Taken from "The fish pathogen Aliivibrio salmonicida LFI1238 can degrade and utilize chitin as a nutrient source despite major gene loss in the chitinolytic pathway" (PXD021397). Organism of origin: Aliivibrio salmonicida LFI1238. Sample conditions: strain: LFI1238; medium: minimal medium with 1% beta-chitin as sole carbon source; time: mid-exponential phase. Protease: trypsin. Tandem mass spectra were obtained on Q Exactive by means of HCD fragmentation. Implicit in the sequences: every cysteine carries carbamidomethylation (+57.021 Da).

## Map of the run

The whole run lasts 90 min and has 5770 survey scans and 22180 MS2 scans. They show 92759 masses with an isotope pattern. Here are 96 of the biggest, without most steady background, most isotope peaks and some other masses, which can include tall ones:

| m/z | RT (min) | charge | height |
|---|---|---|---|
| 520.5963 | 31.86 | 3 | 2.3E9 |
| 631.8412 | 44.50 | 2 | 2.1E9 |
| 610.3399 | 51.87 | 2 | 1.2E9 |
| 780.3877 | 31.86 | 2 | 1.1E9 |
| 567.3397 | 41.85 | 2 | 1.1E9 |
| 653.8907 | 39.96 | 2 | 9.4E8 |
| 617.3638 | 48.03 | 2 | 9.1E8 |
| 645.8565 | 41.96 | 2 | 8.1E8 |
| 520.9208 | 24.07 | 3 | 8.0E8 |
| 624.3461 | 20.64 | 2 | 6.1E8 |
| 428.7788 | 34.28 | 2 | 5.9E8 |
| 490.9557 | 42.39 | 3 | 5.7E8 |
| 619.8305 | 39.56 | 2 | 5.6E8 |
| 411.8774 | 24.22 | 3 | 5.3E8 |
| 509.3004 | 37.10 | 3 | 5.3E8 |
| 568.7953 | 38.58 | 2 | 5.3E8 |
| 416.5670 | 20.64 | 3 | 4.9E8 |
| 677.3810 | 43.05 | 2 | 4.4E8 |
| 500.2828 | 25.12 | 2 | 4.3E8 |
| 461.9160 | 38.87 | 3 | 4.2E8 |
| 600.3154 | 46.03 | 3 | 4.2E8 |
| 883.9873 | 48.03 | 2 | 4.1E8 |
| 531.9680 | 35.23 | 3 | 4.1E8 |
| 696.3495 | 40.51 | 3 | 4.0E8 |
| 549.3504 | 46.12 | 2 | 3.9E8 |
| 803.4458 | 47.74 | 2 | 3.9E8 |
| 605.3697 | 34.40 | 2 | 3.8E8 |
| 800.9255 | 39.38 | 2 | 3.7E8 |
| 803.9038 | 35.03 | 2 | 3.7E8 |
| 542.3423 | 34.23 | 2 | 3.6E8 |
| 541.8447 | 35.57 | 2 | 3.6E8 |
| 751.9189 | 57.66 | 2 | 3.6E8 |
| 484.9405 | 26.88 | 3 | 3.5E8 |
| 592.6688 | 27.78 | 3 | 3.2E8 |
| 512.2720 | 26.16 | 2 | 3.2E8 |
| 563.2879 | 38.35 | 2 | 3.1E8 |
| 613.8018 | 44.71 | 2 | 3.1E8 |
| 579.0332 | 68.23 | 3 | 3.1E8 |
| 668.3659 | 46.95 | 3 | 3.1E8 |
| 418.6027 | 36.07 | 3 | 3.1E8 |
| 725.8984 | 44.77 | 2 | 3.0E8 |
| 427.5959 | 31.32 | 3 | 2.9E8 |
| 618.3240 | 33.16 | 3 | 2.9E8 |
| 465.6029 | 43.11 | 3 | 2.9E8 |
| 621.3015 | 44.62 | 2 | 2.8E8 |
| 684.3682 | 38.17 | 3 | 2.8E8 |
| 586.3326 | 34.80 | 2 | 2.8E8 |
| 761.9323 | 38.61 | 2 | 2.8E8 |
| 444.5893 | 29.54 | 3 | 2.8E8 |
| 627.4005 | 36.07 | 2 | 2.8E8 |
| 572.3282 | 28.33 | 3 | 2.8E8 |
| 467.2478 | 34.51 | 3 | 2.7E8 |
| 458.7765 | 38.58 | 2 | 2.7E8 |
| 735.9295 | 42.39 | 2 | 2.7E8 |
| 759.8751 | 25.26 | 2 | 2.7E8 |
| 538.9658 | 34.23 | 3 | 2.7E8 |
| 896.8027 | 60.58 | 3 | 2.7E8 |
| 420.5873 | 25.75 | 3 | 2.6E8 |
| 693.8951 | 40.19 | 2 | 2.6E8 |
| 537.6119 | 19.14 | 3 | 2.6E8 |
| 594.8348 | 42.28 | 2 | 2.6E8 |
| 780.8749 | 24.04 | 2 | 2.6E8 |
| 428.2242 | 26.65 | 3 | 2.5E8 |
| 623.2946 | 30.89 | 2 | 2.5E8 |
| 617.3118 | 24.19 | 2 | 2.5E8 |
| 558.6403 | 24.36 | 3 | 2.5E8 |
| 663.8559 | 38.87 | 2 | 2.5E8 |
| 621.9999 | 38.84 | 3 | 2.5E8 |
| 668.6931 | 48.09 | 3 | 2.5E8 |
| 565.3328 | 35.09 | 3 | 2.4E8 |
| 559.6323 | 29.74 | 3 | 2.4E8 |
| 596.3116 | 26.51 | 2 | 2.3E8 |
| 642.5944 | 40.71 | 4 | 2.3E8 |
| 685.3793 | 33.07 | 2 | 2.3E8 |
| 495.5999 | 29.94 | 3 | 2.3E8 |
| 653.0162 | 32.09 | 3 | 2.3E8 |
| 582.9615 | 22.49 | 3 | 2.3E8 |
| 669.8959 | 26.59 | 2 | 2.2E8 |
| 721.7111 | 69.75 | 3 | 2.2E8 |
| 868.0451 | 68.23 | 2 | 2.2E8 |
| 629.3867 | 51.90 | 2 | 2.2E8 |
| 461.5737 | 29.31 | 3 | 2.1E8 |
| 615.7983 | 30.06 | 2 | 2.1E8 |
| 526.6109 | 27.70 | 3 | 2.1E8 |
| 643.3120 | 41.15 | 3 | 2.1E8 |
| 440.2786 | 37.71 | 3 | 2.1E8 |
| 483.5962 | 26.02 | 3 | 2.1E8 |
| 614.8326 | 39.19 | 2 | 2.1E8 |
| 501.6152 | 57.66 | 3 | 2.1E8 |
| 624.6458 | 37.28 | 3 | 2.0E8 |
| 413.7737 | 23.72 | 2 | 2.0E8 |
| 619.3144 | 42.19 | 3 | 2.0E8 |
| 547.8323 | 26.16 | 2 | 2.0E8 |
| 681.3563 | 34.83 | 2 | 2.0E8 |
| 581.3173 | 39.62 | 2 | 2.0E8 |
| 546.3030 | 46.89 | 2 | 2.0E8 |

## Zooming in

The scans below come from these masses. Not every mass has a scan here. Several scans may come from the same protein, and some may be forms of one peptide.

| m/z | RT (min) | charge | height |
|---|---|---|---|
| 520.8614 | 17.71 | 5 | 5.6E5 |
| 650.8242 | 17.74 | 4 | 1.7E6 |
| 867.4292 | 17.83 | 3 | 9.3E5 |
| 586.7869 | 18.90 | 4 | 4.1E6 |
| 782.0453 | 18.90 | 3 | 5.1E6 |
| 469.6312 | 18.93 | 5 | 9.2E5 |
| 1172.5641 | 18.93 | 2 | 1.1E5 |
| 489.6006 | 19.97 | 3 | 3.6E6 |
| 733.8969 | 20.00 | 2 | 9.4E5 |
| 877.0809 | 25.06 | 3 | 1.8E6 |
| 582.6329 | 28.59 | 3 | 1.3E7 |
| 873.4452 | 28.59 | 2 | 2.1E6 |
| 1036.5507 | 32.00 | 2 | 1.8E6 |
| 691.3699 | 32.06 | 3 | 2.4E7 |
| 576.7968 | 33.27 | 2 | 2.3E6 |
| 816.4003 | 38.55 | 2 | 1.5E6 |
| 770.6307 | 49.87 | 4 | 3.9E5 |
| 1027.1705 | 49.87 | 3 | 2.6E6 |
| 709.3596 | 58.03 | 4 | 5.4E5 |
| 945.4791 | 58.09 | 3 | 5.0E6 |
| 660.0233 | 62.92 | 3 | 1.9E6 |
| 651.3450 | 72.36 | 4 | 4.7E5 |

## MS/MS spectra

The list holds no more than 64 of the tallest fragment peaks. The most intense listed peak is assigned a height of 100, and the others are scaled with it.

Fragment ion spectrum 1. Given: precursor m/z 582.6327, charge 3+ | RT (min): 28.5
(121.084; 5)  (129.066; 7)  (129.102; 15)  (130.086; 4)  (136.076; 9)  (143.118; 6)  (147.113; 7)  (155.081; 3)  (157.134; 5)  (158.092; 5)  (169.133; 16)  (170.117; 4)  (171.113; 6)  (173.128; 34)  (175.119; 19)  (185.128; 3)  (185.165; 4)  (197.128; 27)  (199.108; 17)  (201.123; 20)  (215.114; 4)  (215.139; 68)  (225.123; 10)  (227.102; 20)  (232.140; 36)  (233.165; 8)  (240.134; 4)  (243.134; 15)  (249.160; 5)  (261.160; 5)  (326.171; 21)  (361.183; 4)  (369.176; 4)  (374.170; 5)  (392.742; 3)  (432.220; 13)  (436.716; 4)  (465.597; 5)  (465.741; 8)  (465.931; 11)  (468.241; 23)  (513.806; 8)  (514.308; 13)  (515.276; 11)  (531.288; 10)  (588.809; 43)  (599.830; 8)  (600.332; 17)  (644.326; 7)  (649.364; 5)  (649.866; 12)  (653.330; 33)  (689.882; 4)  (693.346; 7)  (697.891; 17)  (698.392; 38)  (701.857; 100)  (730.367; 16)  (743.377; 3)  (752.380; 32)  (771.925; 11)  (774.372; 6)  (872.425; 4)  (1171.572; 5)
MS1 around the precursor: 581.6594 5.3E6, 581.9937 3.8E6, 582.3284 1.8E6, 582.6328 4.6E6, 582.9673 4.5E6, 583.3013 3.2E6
Peak identities: y1 +R at 175.12, y2 +G at 232.14, y3 +E at 361.18, y4 +A at 432.22, y5 +V at 531.29, y7 +NE at 774.37, y8++ +R at 465.74, y9++ +V at 515.28, y10++ +F at 588.81, y11++ +E at 653.33, y12++ +P at 701.86, y12+++ at 468.24, y13++ +T at 752.38, b2 +EI at 243.13, y1-NH3 at 158.09, y2-NH3 at 215.11, y11-H2O++ at 644.33, y13-H2O++ at 743.38, b2-H2O at 225.12, b3-H2O at 326.17, a2 at 215.14, internal VA-CO at 143.12, internal VA at 171.11, internal TP at 199.11, internal PE at 227.10, internal PEF at 374.17
Candidate peptides:
1) EITPEFVRNEVAEGR	99%
Protein: Phosphomethylpyrimidine synthase (thiC, B6EGV1)

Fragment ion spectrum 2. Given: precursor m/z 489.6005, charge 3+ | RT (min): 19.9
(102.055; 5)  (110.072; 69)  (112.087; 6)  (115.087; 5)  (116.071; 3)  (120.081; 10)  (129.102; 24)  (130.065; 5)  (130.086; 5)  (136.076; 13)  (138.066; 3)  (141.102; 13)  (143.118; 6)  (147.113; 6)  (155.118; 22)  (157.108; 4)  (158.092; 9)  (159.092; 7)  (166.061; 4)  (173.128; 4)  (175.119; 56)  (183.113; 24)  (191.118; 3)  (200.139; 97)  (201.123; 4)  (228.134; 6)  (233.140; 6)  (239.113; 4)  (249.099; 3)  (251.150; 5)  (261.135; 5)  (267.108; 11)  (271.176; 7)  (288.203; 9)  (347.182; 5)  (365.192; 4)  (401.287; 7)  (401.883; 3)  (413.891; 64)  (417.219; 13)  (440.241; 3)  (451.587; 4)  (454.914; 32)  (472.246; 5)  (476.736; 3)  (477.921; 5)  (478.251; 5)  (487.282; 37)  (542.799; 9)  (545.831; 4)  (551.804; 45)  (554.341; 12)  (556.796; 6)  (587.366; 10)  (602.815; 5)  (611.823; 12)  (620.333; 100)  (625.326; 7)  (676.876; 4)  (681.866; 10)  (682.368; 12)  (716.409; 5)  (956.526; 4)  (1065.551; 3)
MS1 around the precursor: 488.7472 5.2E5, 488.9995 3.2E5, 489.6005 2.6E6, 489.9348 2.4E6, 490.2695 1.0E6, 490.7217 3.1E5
Peak identities: y1 +R at 175.12, y2 +L at 288.20, y3 +I at 401.29, y4 +W at 587.37, y5 +E at 716.41, y7++ +TR at 487.28, y8++ +E at 551.80, y9++ +H at 620.33, y9+++ at 413.89, y10++ +I at 676.88, y10+++ at 451.59, b2 +NI at 228.13, b3 +H at 365.19, y1-H2O at 157.11, y1-NH3 at 158.09, y2-NH3 at 271.18, y7-NH3 at 956.53, y8-H2O++ at 542.80, y9-NH3++ at 611.82, b3-H2O at 347.18, a2 at 200.14, internal HE-CO at 239.11, internal HE-H2O at 249.10, internal IH at 251.15, internal HE at 267.11, immonium E at 102.06, immonium H at 110.07, immonium R-NH3 at 112.09, immonium W at 159.09
Candidate peptides:
1) NIHETREWILR	99%
Protein: Phosphomethylpyrimidine synthase (thiC, B6EGV1)

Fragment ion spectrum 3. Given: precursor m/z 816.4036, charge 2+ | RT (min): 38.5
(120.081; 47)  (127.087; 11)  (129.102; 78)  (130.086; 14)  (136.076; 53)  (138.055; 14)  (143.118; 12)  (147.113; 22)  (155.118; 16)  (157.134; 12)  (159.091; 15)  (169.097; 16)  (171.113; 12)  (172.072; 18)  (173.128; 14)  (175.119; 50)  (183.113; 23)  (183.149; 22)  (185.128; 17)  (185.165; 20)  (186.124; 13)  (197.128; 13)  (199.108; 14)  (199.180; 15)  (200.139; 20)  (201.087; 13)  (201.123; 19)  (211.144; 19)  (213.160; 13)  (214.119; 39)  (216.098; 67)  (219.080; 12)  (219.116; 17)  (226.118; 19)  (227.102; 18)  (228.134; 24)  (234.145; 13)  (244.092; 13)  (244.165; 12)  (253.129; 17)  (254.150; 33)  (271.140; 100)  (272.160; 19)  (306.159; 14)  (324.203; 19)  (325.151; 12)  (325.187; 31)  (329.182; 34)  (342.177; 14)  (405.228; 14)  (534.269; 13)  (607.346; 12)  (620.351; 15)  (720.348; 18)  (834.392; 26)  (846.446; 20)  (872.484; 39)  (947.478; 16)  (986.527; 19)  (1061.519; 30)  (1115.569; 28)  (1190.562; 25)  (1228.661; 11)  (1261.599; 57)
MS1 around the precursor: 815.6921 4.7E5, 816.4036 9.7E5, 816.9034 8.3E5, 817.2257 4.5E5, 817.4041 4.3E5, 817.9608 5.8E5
Peak identities: y1 +R at 175.12, y2 +M at 306.16, y3 +V at 405.23, y4 +E at 534.27, y5 +W at 720.35, y6 +N at 834.39, y7 +L at 947.48, y8 +N at 1061.52, y9 +E at 1190.56, y10 +A at 1261.60, b2 +VN at 214.12, b3 +G at 271.14, b3-H2O at 253.13, a2 at 186.12, internal GVA at 228.13, internal NLN at 342.18, immonium W at 159.09
Candidate peptides:
1) VNGVAENLNWEVMR at M+1	99%
Protein: Phosphomethylpyrimidine synthase (thiC, B6EGV1)

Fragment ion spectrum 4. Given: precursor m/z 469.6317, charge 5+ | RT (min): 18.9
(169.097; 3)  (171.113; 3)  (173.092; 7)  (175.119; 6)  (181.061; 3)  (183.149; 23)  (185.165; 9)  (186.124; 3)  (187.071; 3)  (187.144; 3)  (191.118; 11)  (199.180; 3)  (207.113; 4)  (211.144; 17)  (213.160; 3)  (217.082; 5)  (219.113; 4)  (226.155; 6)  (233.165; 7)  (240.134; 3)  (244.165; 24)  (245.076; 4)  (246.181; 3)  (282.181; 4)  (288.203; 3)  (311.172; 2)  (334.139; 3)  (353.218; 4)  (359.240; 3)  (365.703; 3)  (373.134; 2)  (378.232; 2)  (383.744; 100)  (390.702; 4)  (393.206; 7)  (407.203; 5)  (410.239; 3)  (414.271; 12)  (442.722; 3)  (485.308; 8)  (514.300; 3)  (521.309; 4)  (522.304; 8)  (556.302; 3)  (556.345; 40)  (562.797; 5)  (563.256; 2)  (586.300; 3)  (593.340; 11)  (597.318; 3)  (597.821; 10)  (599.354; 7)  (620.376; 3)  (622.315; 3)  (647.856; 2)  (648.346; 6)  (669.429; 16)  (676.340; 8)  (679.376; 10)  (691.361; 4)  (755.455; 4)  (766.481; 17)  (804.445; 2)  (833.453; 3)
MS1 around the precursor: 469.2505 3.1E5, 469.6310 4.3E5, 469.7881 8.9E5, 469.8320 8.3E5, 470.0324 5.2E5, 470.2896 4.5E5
Peak identities: y2 +PK at 244.17, y6 at 599.35, y8 +SF at 833.45, y11++ +PGH at 562.80, b2 +FA at 219.11, b3 +D at 334.14, y2-H2O at 226.16, y12-H2O++ at 622.32, a2 at 191.12
Candidate peptides:
1) FADEQLNHQHPGHSFGANLPK	90%
Protein: Phosphomethylpyrimidine synthase (thiC, B6EGV1)

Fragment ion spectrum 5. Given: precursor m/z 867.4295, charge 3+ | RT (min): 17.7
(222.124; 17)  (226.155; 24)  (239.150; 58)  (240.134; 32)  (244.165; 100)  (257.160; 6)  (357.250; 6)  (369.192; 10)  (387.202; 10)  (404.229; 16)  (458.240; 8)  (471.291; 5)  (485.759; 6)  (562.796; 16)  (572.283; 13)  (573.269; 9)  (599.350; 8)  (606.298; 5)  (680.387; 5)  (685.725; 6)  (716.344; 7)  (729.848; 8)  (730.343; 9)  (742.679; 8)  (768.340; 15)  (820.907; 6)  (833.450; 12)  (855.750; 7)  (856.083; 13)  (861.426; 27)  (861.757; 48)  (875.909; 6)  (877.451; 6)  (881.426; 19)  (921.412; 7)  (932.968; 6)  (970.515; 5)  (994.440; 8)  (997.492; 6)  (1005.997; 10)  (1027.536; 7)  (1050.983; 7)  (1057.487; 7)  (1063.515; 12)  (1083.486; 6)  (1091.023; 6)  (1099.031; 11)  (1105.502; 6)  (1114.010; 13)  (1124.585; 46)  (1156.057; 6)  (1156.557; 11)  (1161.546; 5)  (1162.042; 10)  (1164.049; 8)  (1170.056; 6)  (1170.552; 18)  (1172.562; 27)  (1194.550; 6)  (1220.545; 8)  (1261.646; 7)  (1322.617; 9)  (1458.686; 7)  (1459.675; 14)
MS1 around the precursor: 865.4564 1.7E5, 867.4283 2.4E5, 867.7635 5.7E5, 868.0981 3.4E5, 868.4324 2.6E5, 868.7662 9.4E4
Relative to scan 4, the neutral mass is about 256.14 Da heavier. Shared peaks include scan 4's y2, y6, y8 and y11++.
Peak identities: y2 +PK at 244.17, y3 +L at 357.25, y4 +N at 471.29, y6 +GA at 599.35, y8 +SF at 833.45, y9 +H at 970.52, y9++ at 485.76, y10 +G at 1027.54, y11 +P at 1124.59, y11++ at 562.80, y12 +H at 1261.65, y15++ +NHQ at 820.91, y16++ +L at 877.45, y18++ +EQ at 1006.00, y19++ +D at 1063.52, y20++ +A at 1099.03, y21++ +F at 1172.56, b2 +QK at 257.16, b3 +F at 404.23, b10++ at 606.30, y2-H2O at 226.16, y17-NH3++ at 932.97, y18-NH3++ at 997.49, y21-NH3++ at 1164.05, b2-H2O at 239.15, b2-NH3 at 240.13, b3-NH3 at 387.20, b4-NH3 at 458.24, b5-H2O at 572.28, b5-NH3 at 573.27, b9-NH3 at 1057.49, b10-NH3 at 1194.55, b11-NH3 at 1322.62, b12-H2O at 1458.69, b12-NH3 at 1459.68, b12-H2O++ at 729.85, b12-NH3++ at 730.34, b15-NH3++ at 875.91, b20-NH3++ at 1114.01, b21-H2O++ at 1170.06, b21-NH3++ at 1170.55, parent-H2O+++ at 861.43, parent-NH3+++ at 861.76
Candidate peptides:
1) QKFADEQLNHQHPGHSFGANLPK	99%
Protein: Phosphomethylpyrimidine synthase (thiC, B6EGV1)

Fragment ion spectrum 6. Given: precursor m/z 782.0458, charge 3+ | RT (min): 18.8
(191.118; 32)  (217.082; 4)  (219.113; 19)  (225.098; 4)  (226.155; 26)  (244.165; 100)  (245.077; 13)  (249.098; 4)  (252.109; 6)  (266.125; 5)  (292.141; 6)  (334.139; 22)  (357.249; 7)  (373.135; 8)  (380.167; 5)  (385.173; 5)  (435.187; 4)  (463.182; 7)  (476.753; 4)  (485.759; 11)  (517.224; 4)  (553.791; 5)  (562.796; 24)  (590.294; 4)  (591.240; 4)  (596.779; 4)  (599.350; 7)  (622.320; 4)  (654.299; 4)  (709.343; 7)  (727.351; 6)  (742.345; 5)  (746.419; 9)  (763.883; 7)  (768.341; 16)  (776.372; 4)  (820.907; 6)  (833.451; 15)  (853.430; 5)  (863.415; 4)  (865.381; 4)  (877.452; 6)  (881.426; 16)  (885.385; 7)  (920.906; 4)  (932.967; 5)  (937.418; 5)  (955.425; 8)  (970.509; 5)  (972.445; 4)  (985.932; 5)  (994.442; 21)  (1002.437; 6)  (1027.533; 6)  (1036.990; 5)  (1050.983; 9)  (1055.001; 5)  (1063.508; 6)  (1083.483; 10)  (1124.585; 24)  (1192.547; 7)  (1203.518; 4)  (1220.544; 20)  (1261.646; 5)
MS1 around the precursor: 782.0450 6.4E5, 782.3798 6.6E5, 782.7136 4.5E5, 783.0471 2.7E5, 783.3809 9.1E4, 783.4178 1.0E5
Same neutral mass as scan 4, at another charge and at about the same time. The peaks in common include that scan's b2, b3, y2, y6, y8 and y11++.
Peak identities: y2 +PK at 244.17, y3 +L at 357.25, y6 +GAN at 599.35, y7 +F at 746.42, y8 +S at 833.45, y9 +H at 970.51, y9++ at 485.76, y10 +G at 1027.53, y11 +P at 1124.59, y11++ at 562.80, y12 +H at 1261.65, y14++ +HQ at 763.88, y15++ +N at 820.91, y16++ +L at 877.45, y19++ +DEQ at 1063.51, y19+++ at 709.34, b2 +FA at 219.11, b3 +D at 334.14, b4 +E at 463.18, b5 +Q at 591.24, b8 +LNH at 955.43, b9 +Q at 1083.48, b10 +H at 1220.54, b17++ at 937.42, b18++ +N at 994.44, b19++ +L at 1050.98, y2-H2O at 226.16, y9-H2O++ at 476.75, y11-H2O++ at 553.79, y12-H2O++ at 622.32, y17-NH3++ at 932.97, y19-NH3++ at 1055.00, b10-NH3 at 1203.52, b18-NH3++ at 985.93, a2 at 191.12, a4 at 435.19, a10 at 1192.55, parent-NH3+++ at 776.37, internal DE-CO at 217.08, internal HS at 225.10, internal DE at 245.08, internal NH at 252.11, internal HQ at 266.13, internal HPG at 292.14, internal DEQ at 373.14, internal NHQ at 380.17, internal NHQH at 517.22
Candidate peptides:
1) FADEQLNHQHPGHSFGANLPK	99%
Protein: Phosphomethylpyrimidine synthase (thiC, B6EGV1)

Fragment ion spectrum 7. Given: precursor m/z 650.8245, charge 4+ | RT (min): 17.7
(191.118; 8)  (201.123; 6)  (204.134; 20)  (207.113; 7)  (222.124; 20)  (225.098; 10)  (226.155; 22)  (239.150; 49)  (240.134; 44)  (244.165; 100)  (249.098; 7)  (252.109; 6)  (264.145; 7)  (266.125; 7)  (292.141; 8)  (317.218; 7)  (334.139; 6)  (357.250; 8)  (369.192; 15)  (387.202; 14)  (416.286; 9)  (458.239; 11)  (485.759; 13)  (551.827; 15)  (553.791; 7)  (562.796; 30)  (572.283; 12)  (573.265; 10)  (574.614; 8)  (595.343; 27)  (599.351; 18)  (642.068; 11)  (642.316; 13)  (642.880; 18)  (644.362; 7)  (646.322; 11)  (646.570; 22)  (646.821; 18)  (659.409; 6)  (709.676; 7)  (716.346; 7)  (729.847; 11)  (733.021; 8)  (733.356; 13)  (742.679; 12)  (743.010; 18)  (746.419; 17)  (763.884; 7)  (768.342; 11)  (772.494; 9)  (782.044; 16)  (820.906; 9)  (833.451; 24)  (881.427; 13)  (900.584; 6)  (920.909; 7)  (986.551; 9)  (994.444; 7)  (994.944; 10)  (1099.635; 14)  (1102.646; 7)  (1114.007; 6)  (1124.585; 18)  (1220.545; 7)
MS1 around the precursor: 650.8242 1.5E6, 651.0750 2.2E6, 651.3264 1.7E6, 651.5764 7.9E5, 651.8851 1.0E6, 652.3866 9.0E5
Same neutral mass as scan 5, in a different charge state and at about the same time. Shared peaks include that scan's y2, y3, y6, y8, y9++, y11, y11++ and y15++.
Peak identities: y2 +PK at 244.17, y3 +L at 357.25, y6 +GAN at 599.35, y7 +F at 746.42, y8 +S at 833.45, y9++ +H at 485.76, y11 +PG at 1124.59, y11++ at 562.80, y14++ +HQH at 763.88, y15++ +N at 820.91, y20+++ at 733.02, y21+++ +F at 782.04, y2-H2O at 226.16, y11-H2O++ at 553.79, b2-H2O at 239.15, b2-NH3 at 240.13, b3-NH3 at 387.20, b4-NH3 at 458.24, b5-H2O at 572.28, b5-NH3 at 573.27, b12-H2O++ at 729.85, b20-NH3++ at 1114.01, parent-H2O++++ at 646.32, parent-NH3++++ at 646.57, internal HS at 225.10, internal NH at 252.11, internal HQ at 266.13, internal HPG at 292.14, internal FAD at 334.14, parent-NH3++++ 13C at 646.82, y20+++ 13C at 733.36
Candidate peptides:
1) QKFADEQLNHQHPGHSFGANLPK	99%
Protein: Phosphomethylpyrimidine synthase (thiC, B6EGV1)

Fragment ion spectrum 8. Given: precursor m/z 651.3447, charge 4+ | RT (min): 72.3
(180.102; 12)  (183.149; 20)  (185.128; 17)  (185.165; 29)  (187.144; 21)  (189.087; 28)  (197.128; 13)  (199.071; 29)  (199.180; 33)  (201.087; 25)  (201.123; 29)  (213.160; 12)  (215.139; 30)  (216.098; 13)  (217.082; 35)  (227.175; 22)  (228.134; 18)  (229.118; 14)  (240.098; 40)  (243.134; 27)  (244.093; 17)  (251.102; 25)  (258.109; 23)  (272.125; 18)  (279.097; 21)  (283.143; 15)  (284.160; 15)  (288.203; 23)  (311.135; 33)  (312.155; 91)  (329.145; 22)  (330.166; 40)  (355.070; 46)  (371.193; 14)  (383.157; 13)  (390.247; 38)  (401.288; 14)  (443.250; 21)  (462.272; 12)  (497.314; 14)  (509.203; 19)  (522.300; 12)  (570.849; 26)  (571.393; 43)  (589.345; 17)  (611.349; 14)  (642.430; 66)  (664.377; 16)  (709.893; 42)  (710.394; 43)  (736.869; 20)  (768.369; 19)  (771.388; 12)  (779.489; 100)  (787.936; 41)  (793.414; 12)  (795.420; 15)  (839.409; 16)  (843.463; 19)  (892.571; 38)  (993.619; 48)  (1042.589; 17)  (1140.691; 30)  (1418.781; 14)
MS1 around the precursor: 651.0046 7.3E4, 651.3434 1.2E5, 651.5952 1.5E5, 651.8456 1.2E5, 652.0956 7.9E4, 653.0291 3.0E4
Peak identities: y2 +LR at 288.20, y3 +L at 401.29, y5 +GL at 571.39, y6 +A at 642.43, y7 +H at 779.49, y7++ at 390.25, y8 +I at 892.57, y9 +T at 993.62, y9++ at 497.31, y10 +F at 1140.69, y10++ at 570.85, y12 +DY at 1418.78, y12++ at 709.89, y14++ +GV at 787.94, b2 +DT at 217.08, b3 +L at 330.17, b4 +I at 443.25, b7 +EQA at 771.39, b2-H2O at 199.07, b3-H2O at 312.16, a2 at 189.09, internal TL-CO at 187.14, internal TL-H2O at 197.13, internal LI-CO at 199.18, internal AE at 201.09, internal TL at 215.14, internal LI at 227.18, internal EQ-H2O at 240.10, internal IE at 243.13, internal DY-CO at 251.10, internal EQ at 258.11, internal GVD at 272.13, internal DY at 279.10, internal EQA-H2O at 311.14, internal EQA at 329.15, internal IEQ at 371.19, y12++ 13C at 710.39
Candidate peptides:
1) DTLIEQAEQGVDYFTIHAGLLLR	99%
Protein: Phosphomethylpyrimidine synthase (thiC, B6EGV1)

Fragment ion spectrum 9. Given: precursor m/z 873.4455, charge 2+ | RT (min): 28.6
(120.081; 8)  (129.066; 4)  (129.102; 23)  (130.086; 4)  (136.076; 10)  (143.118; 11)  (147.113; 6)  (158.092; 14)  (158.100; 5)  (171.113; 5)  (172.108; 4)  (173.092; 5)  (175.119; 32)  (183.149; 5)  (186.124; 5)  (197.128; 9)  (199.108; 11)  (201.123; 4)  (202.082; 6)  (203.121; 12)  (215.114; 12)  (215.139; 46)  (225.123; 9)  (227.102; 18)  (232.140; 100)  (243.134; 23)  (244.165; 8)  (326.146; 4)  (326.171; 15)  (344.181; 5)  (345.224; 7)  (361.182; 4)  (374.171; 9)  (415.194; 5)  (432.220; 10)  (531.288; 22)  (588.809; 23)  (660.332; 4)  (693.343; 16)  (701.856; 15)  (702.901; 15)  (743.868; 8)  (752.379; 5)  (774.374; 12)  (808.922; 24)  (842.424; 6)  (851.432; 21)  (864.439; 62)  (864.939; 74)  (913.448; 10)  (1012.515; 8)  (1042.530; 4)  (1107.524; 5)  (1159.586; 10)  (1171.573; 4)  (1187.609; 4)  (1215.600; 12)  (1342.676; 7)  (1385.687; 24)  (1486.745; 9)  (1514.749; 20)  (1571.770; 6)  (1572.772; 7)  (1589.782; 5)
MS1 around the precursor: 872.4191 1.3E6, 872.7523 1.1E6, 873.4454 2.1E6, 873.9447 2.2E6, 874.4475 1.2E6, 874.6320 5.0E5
The same neutral mass as scan 1, in a different charge state and at about the same time. Shared peaks include that scan's y2, y3, y4, y5, y7, y10++, y12++ and y13++.
Peak identities: y1 +R at 175.12, y2 +G at 232.14, y3 +E at 361.18, y4 +A at 432.22, y5 +V at 531.29, y6 +E at 660.33, y7 +N at 774.37, y10++ +FVR at 588.81, y12++ +PE at 701.86, y13++ +T at 752.38, y14++ +I at 808.92, b2 +EI at 243.13, b3 +T at 344.18, b10 at 1215.60, b13 +VAE at 1514.75, b14 +G at 1571.77, y1-NH3 at 158.09, y2-NH3 at 215.11, y4-NH3 at 415.19, y8-NH3 at 913.45, y9-NH3 at 1012.52, y10-NH3 at 1159.59, y13-NH3++ at 743.87, b2-H2O at 225.12, b3-H2O at 326.17, a2 at 215.14, a10 at 1187.61, a13 at 1486.75, parent-H2O++ at 864.44, parent-NH3++ at 864.94, internal VA-CO at 143.12, internal VA at 171.11, internal TP at 199.11, internal PE at 227.10, internal PEF at 374.17, immonium F at 120.08, b14 13C at 1572.77
Candidate peptides:
1) EITPEFVRNEVAEGR	99%
Protein: Phosphomethylpyrimidine synthase (thiC, B6EGV1)

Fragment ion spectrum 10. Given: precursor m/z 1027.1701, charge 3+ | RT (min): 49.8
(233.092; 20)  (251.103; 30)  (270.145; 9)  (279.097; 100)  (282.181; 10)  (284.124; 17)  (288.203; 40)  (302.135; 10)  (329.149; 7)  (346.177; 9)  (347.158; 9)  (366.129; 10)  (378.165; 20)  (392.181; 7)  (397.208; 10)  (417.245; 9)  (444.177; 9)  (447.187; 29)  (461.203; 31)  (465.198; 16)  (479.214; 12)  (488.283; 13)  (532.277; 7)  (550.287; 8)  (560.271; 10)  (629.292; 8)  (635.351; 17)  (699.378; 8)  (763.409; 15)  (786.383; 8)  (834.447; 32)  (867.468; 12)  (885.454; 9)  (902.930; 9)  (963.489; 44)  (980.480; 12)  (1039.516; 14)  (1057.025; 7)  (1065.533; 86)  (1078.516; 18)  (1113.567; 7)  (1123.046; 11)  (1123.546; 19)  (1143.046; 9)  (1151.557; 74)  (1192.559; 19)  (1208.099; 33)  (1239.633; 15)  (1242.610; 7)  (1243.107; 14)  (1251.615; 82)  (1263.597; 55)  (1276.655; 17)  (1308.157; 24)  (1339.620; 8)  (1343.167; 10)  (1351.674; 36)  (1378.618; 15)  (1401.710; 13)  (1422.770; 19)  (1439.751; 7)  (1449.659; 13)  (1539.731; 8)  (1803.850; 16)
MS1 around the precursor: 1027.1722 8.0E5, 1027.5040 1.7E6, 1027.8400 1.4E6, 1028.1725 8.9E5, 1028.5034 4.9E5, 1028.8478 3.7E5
Peak identities: y2 +LR at 288.20, y3 +E at 417.25, y4 +A at 488.28, y5 +F at 635.35, y6 +Q at 763.41, y7 +A at 834.45, y8 +E at 963.49, y9 +D at 1078.52, y10 +N at 1192.56, y11 +A at 1263.60, y12 +D at 1378.62, y13 +A at 1449.66, y17 at 1803.85, y18++ +R at 980.48, y20++ +GL at 1065.53, y21++ +D at 1123.05, y22++ +G at 1151.56, y23++ +L at 1208.10, y24++ +S at 1251.62, y25++ +L at 1308.16, y26++ +S at 1351.67, b2 +YD at 279.10, b3 +V at 378.17, b4 +S at 465.20, b12 at 1276.66, y20-NH3++ at 1057.03, y22-NH3++ at 1143.05, y24-H2O++ at 1242.61, y24-NH3++ at 1243.11, y26-NH3++ at 1343.17, b4-H2O at 447.19, b5-H2O at 560.27, a2 at 251.10, internal DVS-H2O at 284.12, internal DVS at 302.14, y21++ 13C at 1123.55
Candidate peptides:
1) YDVSLSLGDGLRPGSIADANDEAQFAELR	99%
Protein: Phosphomethylpyrimidine synthase (thiC, B6EGV1)

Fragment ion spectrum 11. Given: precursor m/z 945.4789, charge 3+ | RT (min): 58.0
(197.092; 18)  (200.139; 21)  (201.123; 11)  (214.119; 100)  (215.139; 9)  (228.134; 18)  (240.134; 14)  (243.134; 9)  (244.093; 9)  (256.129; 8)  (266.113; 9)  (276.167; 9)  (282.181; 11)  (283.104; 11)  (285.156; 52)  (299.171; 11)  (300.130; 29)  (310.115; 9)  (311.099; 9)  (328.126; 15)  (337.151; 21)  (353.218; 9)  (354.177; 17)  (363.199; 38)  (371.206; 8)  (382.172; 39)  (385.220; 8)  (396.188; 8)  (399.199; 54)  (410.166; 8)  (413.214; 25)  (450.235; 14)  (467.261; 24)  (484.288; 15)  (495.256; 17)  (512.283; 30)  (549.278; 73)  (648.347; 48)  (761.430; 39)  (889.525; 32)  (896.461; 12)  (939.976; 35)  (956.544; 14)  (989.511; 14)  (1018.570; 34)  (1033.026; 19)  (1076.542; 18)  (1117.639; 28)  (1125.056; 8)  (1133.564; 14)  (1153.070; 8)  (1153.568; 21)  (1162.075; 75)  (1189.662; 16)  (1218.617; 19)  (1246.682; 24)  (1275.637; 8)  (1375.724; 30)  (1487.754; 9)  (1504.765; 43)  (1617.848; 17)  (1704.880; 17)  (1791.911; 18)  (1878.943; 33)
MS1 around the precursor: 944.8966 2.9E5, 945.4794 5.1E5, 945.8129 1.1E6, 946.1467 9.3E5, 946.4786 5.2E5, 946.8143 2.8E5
Peak identities: y2 +TR at 276.17, y3 +S at 363.20, y4 +W at 549.28, y5 +V at 648.35, y6 +L at 761.43, y7 +K at 889.53, y8 +E at 1018.57, y9 +V at 1117.64, y10 +E at 1246.68, y11 +E at 1375.72, y12 +E at 1504.77, y13 +I at 1617.85, y14 +S at 1704.88, y15 +S at 1791.91, y15++ at 896.46, y16 +S at 1878.94, y16++ at 939.98, y17++ +V at 989.51, y18++ +S at 1033.03, y19++ +S at 1076.54, y20++ +N at 1133.56, y21++ +G at 1162.08, y22++ +I at 1218.62, y23++ +N at 1275.64, b2 +VN at 214.12, b3 +A at 285.16, b4 +N at 399.20, b5 +I at 512.28, y20-NH3++ at 1125.06, y21-H2O++ at 1153.07, y21-NH3++ at 1153.57, b2-NH3 at 197.09, b4-NH3 at 382.17, b5-NH3 at 495.26, a4 at 371.21, a5 at 484.29, internal NI-CO at 200.14, internal SI at 201.12, internal IE-CO at 215.14, internal NI at 228.13, internal IE at 243.13, internal ANI at 299.17, internal NAN at 300.13, internal NANI at 413.21
Candidate peptides:
1) VNANIGNSSVSSSIEEEVEKLVWSTR	99%
Protein: Phosphomethylpyrimidine synthase (thiC, B6EGV1)

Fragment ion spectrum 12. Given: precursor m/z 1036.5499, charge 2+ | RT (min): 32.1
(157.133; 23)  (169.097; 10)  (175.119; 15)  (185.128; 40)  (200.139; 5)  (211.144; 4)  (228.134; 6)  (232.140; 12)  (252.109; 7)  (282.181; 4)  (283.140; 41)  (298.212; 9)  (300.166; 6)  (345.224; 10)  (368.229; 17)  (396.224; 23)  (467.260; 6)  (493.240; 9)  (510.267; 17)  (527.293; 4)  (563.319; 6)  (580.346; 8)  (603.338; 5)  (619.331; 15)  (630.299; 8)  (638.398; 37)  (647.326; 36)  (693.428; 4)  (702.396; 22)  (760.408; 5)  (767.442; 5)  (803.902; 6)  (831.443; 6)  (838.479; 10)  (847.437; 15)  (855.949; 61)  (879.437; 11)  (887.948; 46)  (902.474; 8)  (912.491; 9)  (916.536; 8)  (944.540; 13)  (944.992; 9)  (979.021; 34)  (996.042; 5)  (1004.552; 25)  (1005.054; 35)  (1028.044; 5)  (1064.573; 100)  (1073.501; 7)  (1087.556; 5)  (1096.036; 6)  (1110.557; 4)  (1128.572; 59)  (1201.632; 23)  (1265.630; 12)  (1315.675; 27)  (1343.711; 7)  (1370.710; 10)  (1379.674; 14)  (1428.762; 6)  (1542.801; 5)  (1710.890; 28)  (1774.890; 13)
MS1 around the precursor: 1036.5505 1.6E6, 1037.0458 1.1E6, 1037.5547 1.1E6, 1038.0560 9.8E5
Peak identities: y1 +R at 175.12, y2 +G at 232.14, y3 +I at 345.22, y6 +PM[Oxidation]I at 702.40, y7 +E at 831.44, y8 +A at 902.47, y10 +PE at 1128.57, y11 +H at 1265.63, y12 +N at 1379.67, y14++ +NI at 803.90, y16 +PA at 1774.89, y16++ at 887.95, b2 +AI at 185.13, b3 +I at 298.21, b6 +PAN at 580.35, b7 +I at 693.43, b13 at 1370.71, y6-CH4SO at 638.40, y7-CH4SO at 767.44, y8-CH4SO at 838.48, y10-CH4SO at 1064.57, y10-H2O at 1110.56, y11-CH4SO at 1201.63, y12-CH4SO at 1315.68, y13-CH4SO at 1428.76, y14-CH4SO at 1542.80, y16-CH4SO at 1710.89, y16-CH4SO++ at 855.95, y16-NH3++ at 879.44, b6-NH3 at 563.32, a2 at 157.13, parent-CH4SO++ at 1004.55, parent-NH3++ at 1028.04, internal IPA at 282.18, internal PAN at 283.14, internal IPAN at 396.22, internal PANIN at 510.27, internal PANINH at 647.33, parent-CH4SO++ 13C at 1005.05
Candidate peptides:
1) AIIPANINHPEAEPM[Oxidation]IIGR	99%
Protein: Phosphomethylpyrimidine synthase (thiC, B6EGV1)

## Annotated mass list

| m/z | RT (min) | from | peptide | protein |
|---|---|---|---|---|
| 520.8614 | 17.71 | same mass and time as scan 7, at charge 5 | QKFADEQLNHQHPGHSFGANLPK | thiC |
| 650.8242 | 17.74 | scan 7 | QKFADEQLNHQHPGHSFGANLPK | thiC |
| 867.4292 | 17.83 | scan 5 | QKFADEQLNHQHPGHSFGANLPK | thiC |
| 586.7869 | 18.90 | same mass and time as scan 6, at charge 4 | FADEQLNHQHPGHSFGANLPK | thiC |
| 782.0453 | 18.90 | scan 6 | FADEQLNHQHPGHSFGANLPK | thiC |
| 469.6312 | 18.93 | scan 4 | FADEQLNHQHPGHSFGANLPK | thiC |
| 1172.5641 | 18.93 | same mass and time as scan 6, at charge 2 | FADEQLNHQHPGHSFGANLPK | thiC |
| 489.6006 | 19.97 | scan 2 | NIHETREWILR | thiC |
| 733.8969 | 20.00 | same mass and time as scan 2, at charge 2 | NIHETREWILR | thiC |
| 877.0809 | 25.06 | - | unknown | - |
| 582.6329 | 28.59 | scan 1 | EITPEFVRNEVAEGR | thiC |
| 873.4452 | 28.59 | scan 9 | EITPEFVRNEVAEGR | thiC |
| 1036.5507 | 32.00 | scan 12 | AIIPANINHPEAEPM[Oxidation]IIGR | thiC |
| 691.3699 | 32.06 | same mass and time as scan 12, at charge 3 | AIIPANINHPEAEPM[Oxidation]IIGR | thiC |
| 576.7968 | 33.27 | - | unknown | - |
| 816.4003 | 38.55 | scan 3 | VNGVAENLNWEVMR at M+1 | thiC |
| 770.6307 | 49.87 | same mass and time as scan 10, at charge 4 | YDVSLSLGDGLRPGSIADANDEAQFAELR | thiC |
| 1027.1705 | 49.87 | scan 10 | YDVSLSLGDGLRPGSIADANDEAQFAELR | thiC |
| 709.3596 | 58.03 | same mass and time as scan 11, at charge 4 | VNANIGNSSVSSSIEEEVEKLVWSTR | thiC |
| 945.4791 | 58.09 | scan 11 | VNANIGNSSVSSSIEEEVEKLVWSTR | thiC |
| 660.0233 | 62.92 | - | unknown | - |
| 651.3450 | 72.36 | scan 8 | DTLIEQAEQGVDYFTIHAGLLLR | thiC |

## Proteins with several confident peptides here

- Scans 1, 2, 3, 4, 5, 6, 7, 8, 9, 10, 11 and 12: 9 peptides of Phosphomethylpyrimidine synthase (thiC, B6EGV1). These scans cover residues 171-227, 233-258, 272-282, 300-336 and 383-411 of its 648 residues.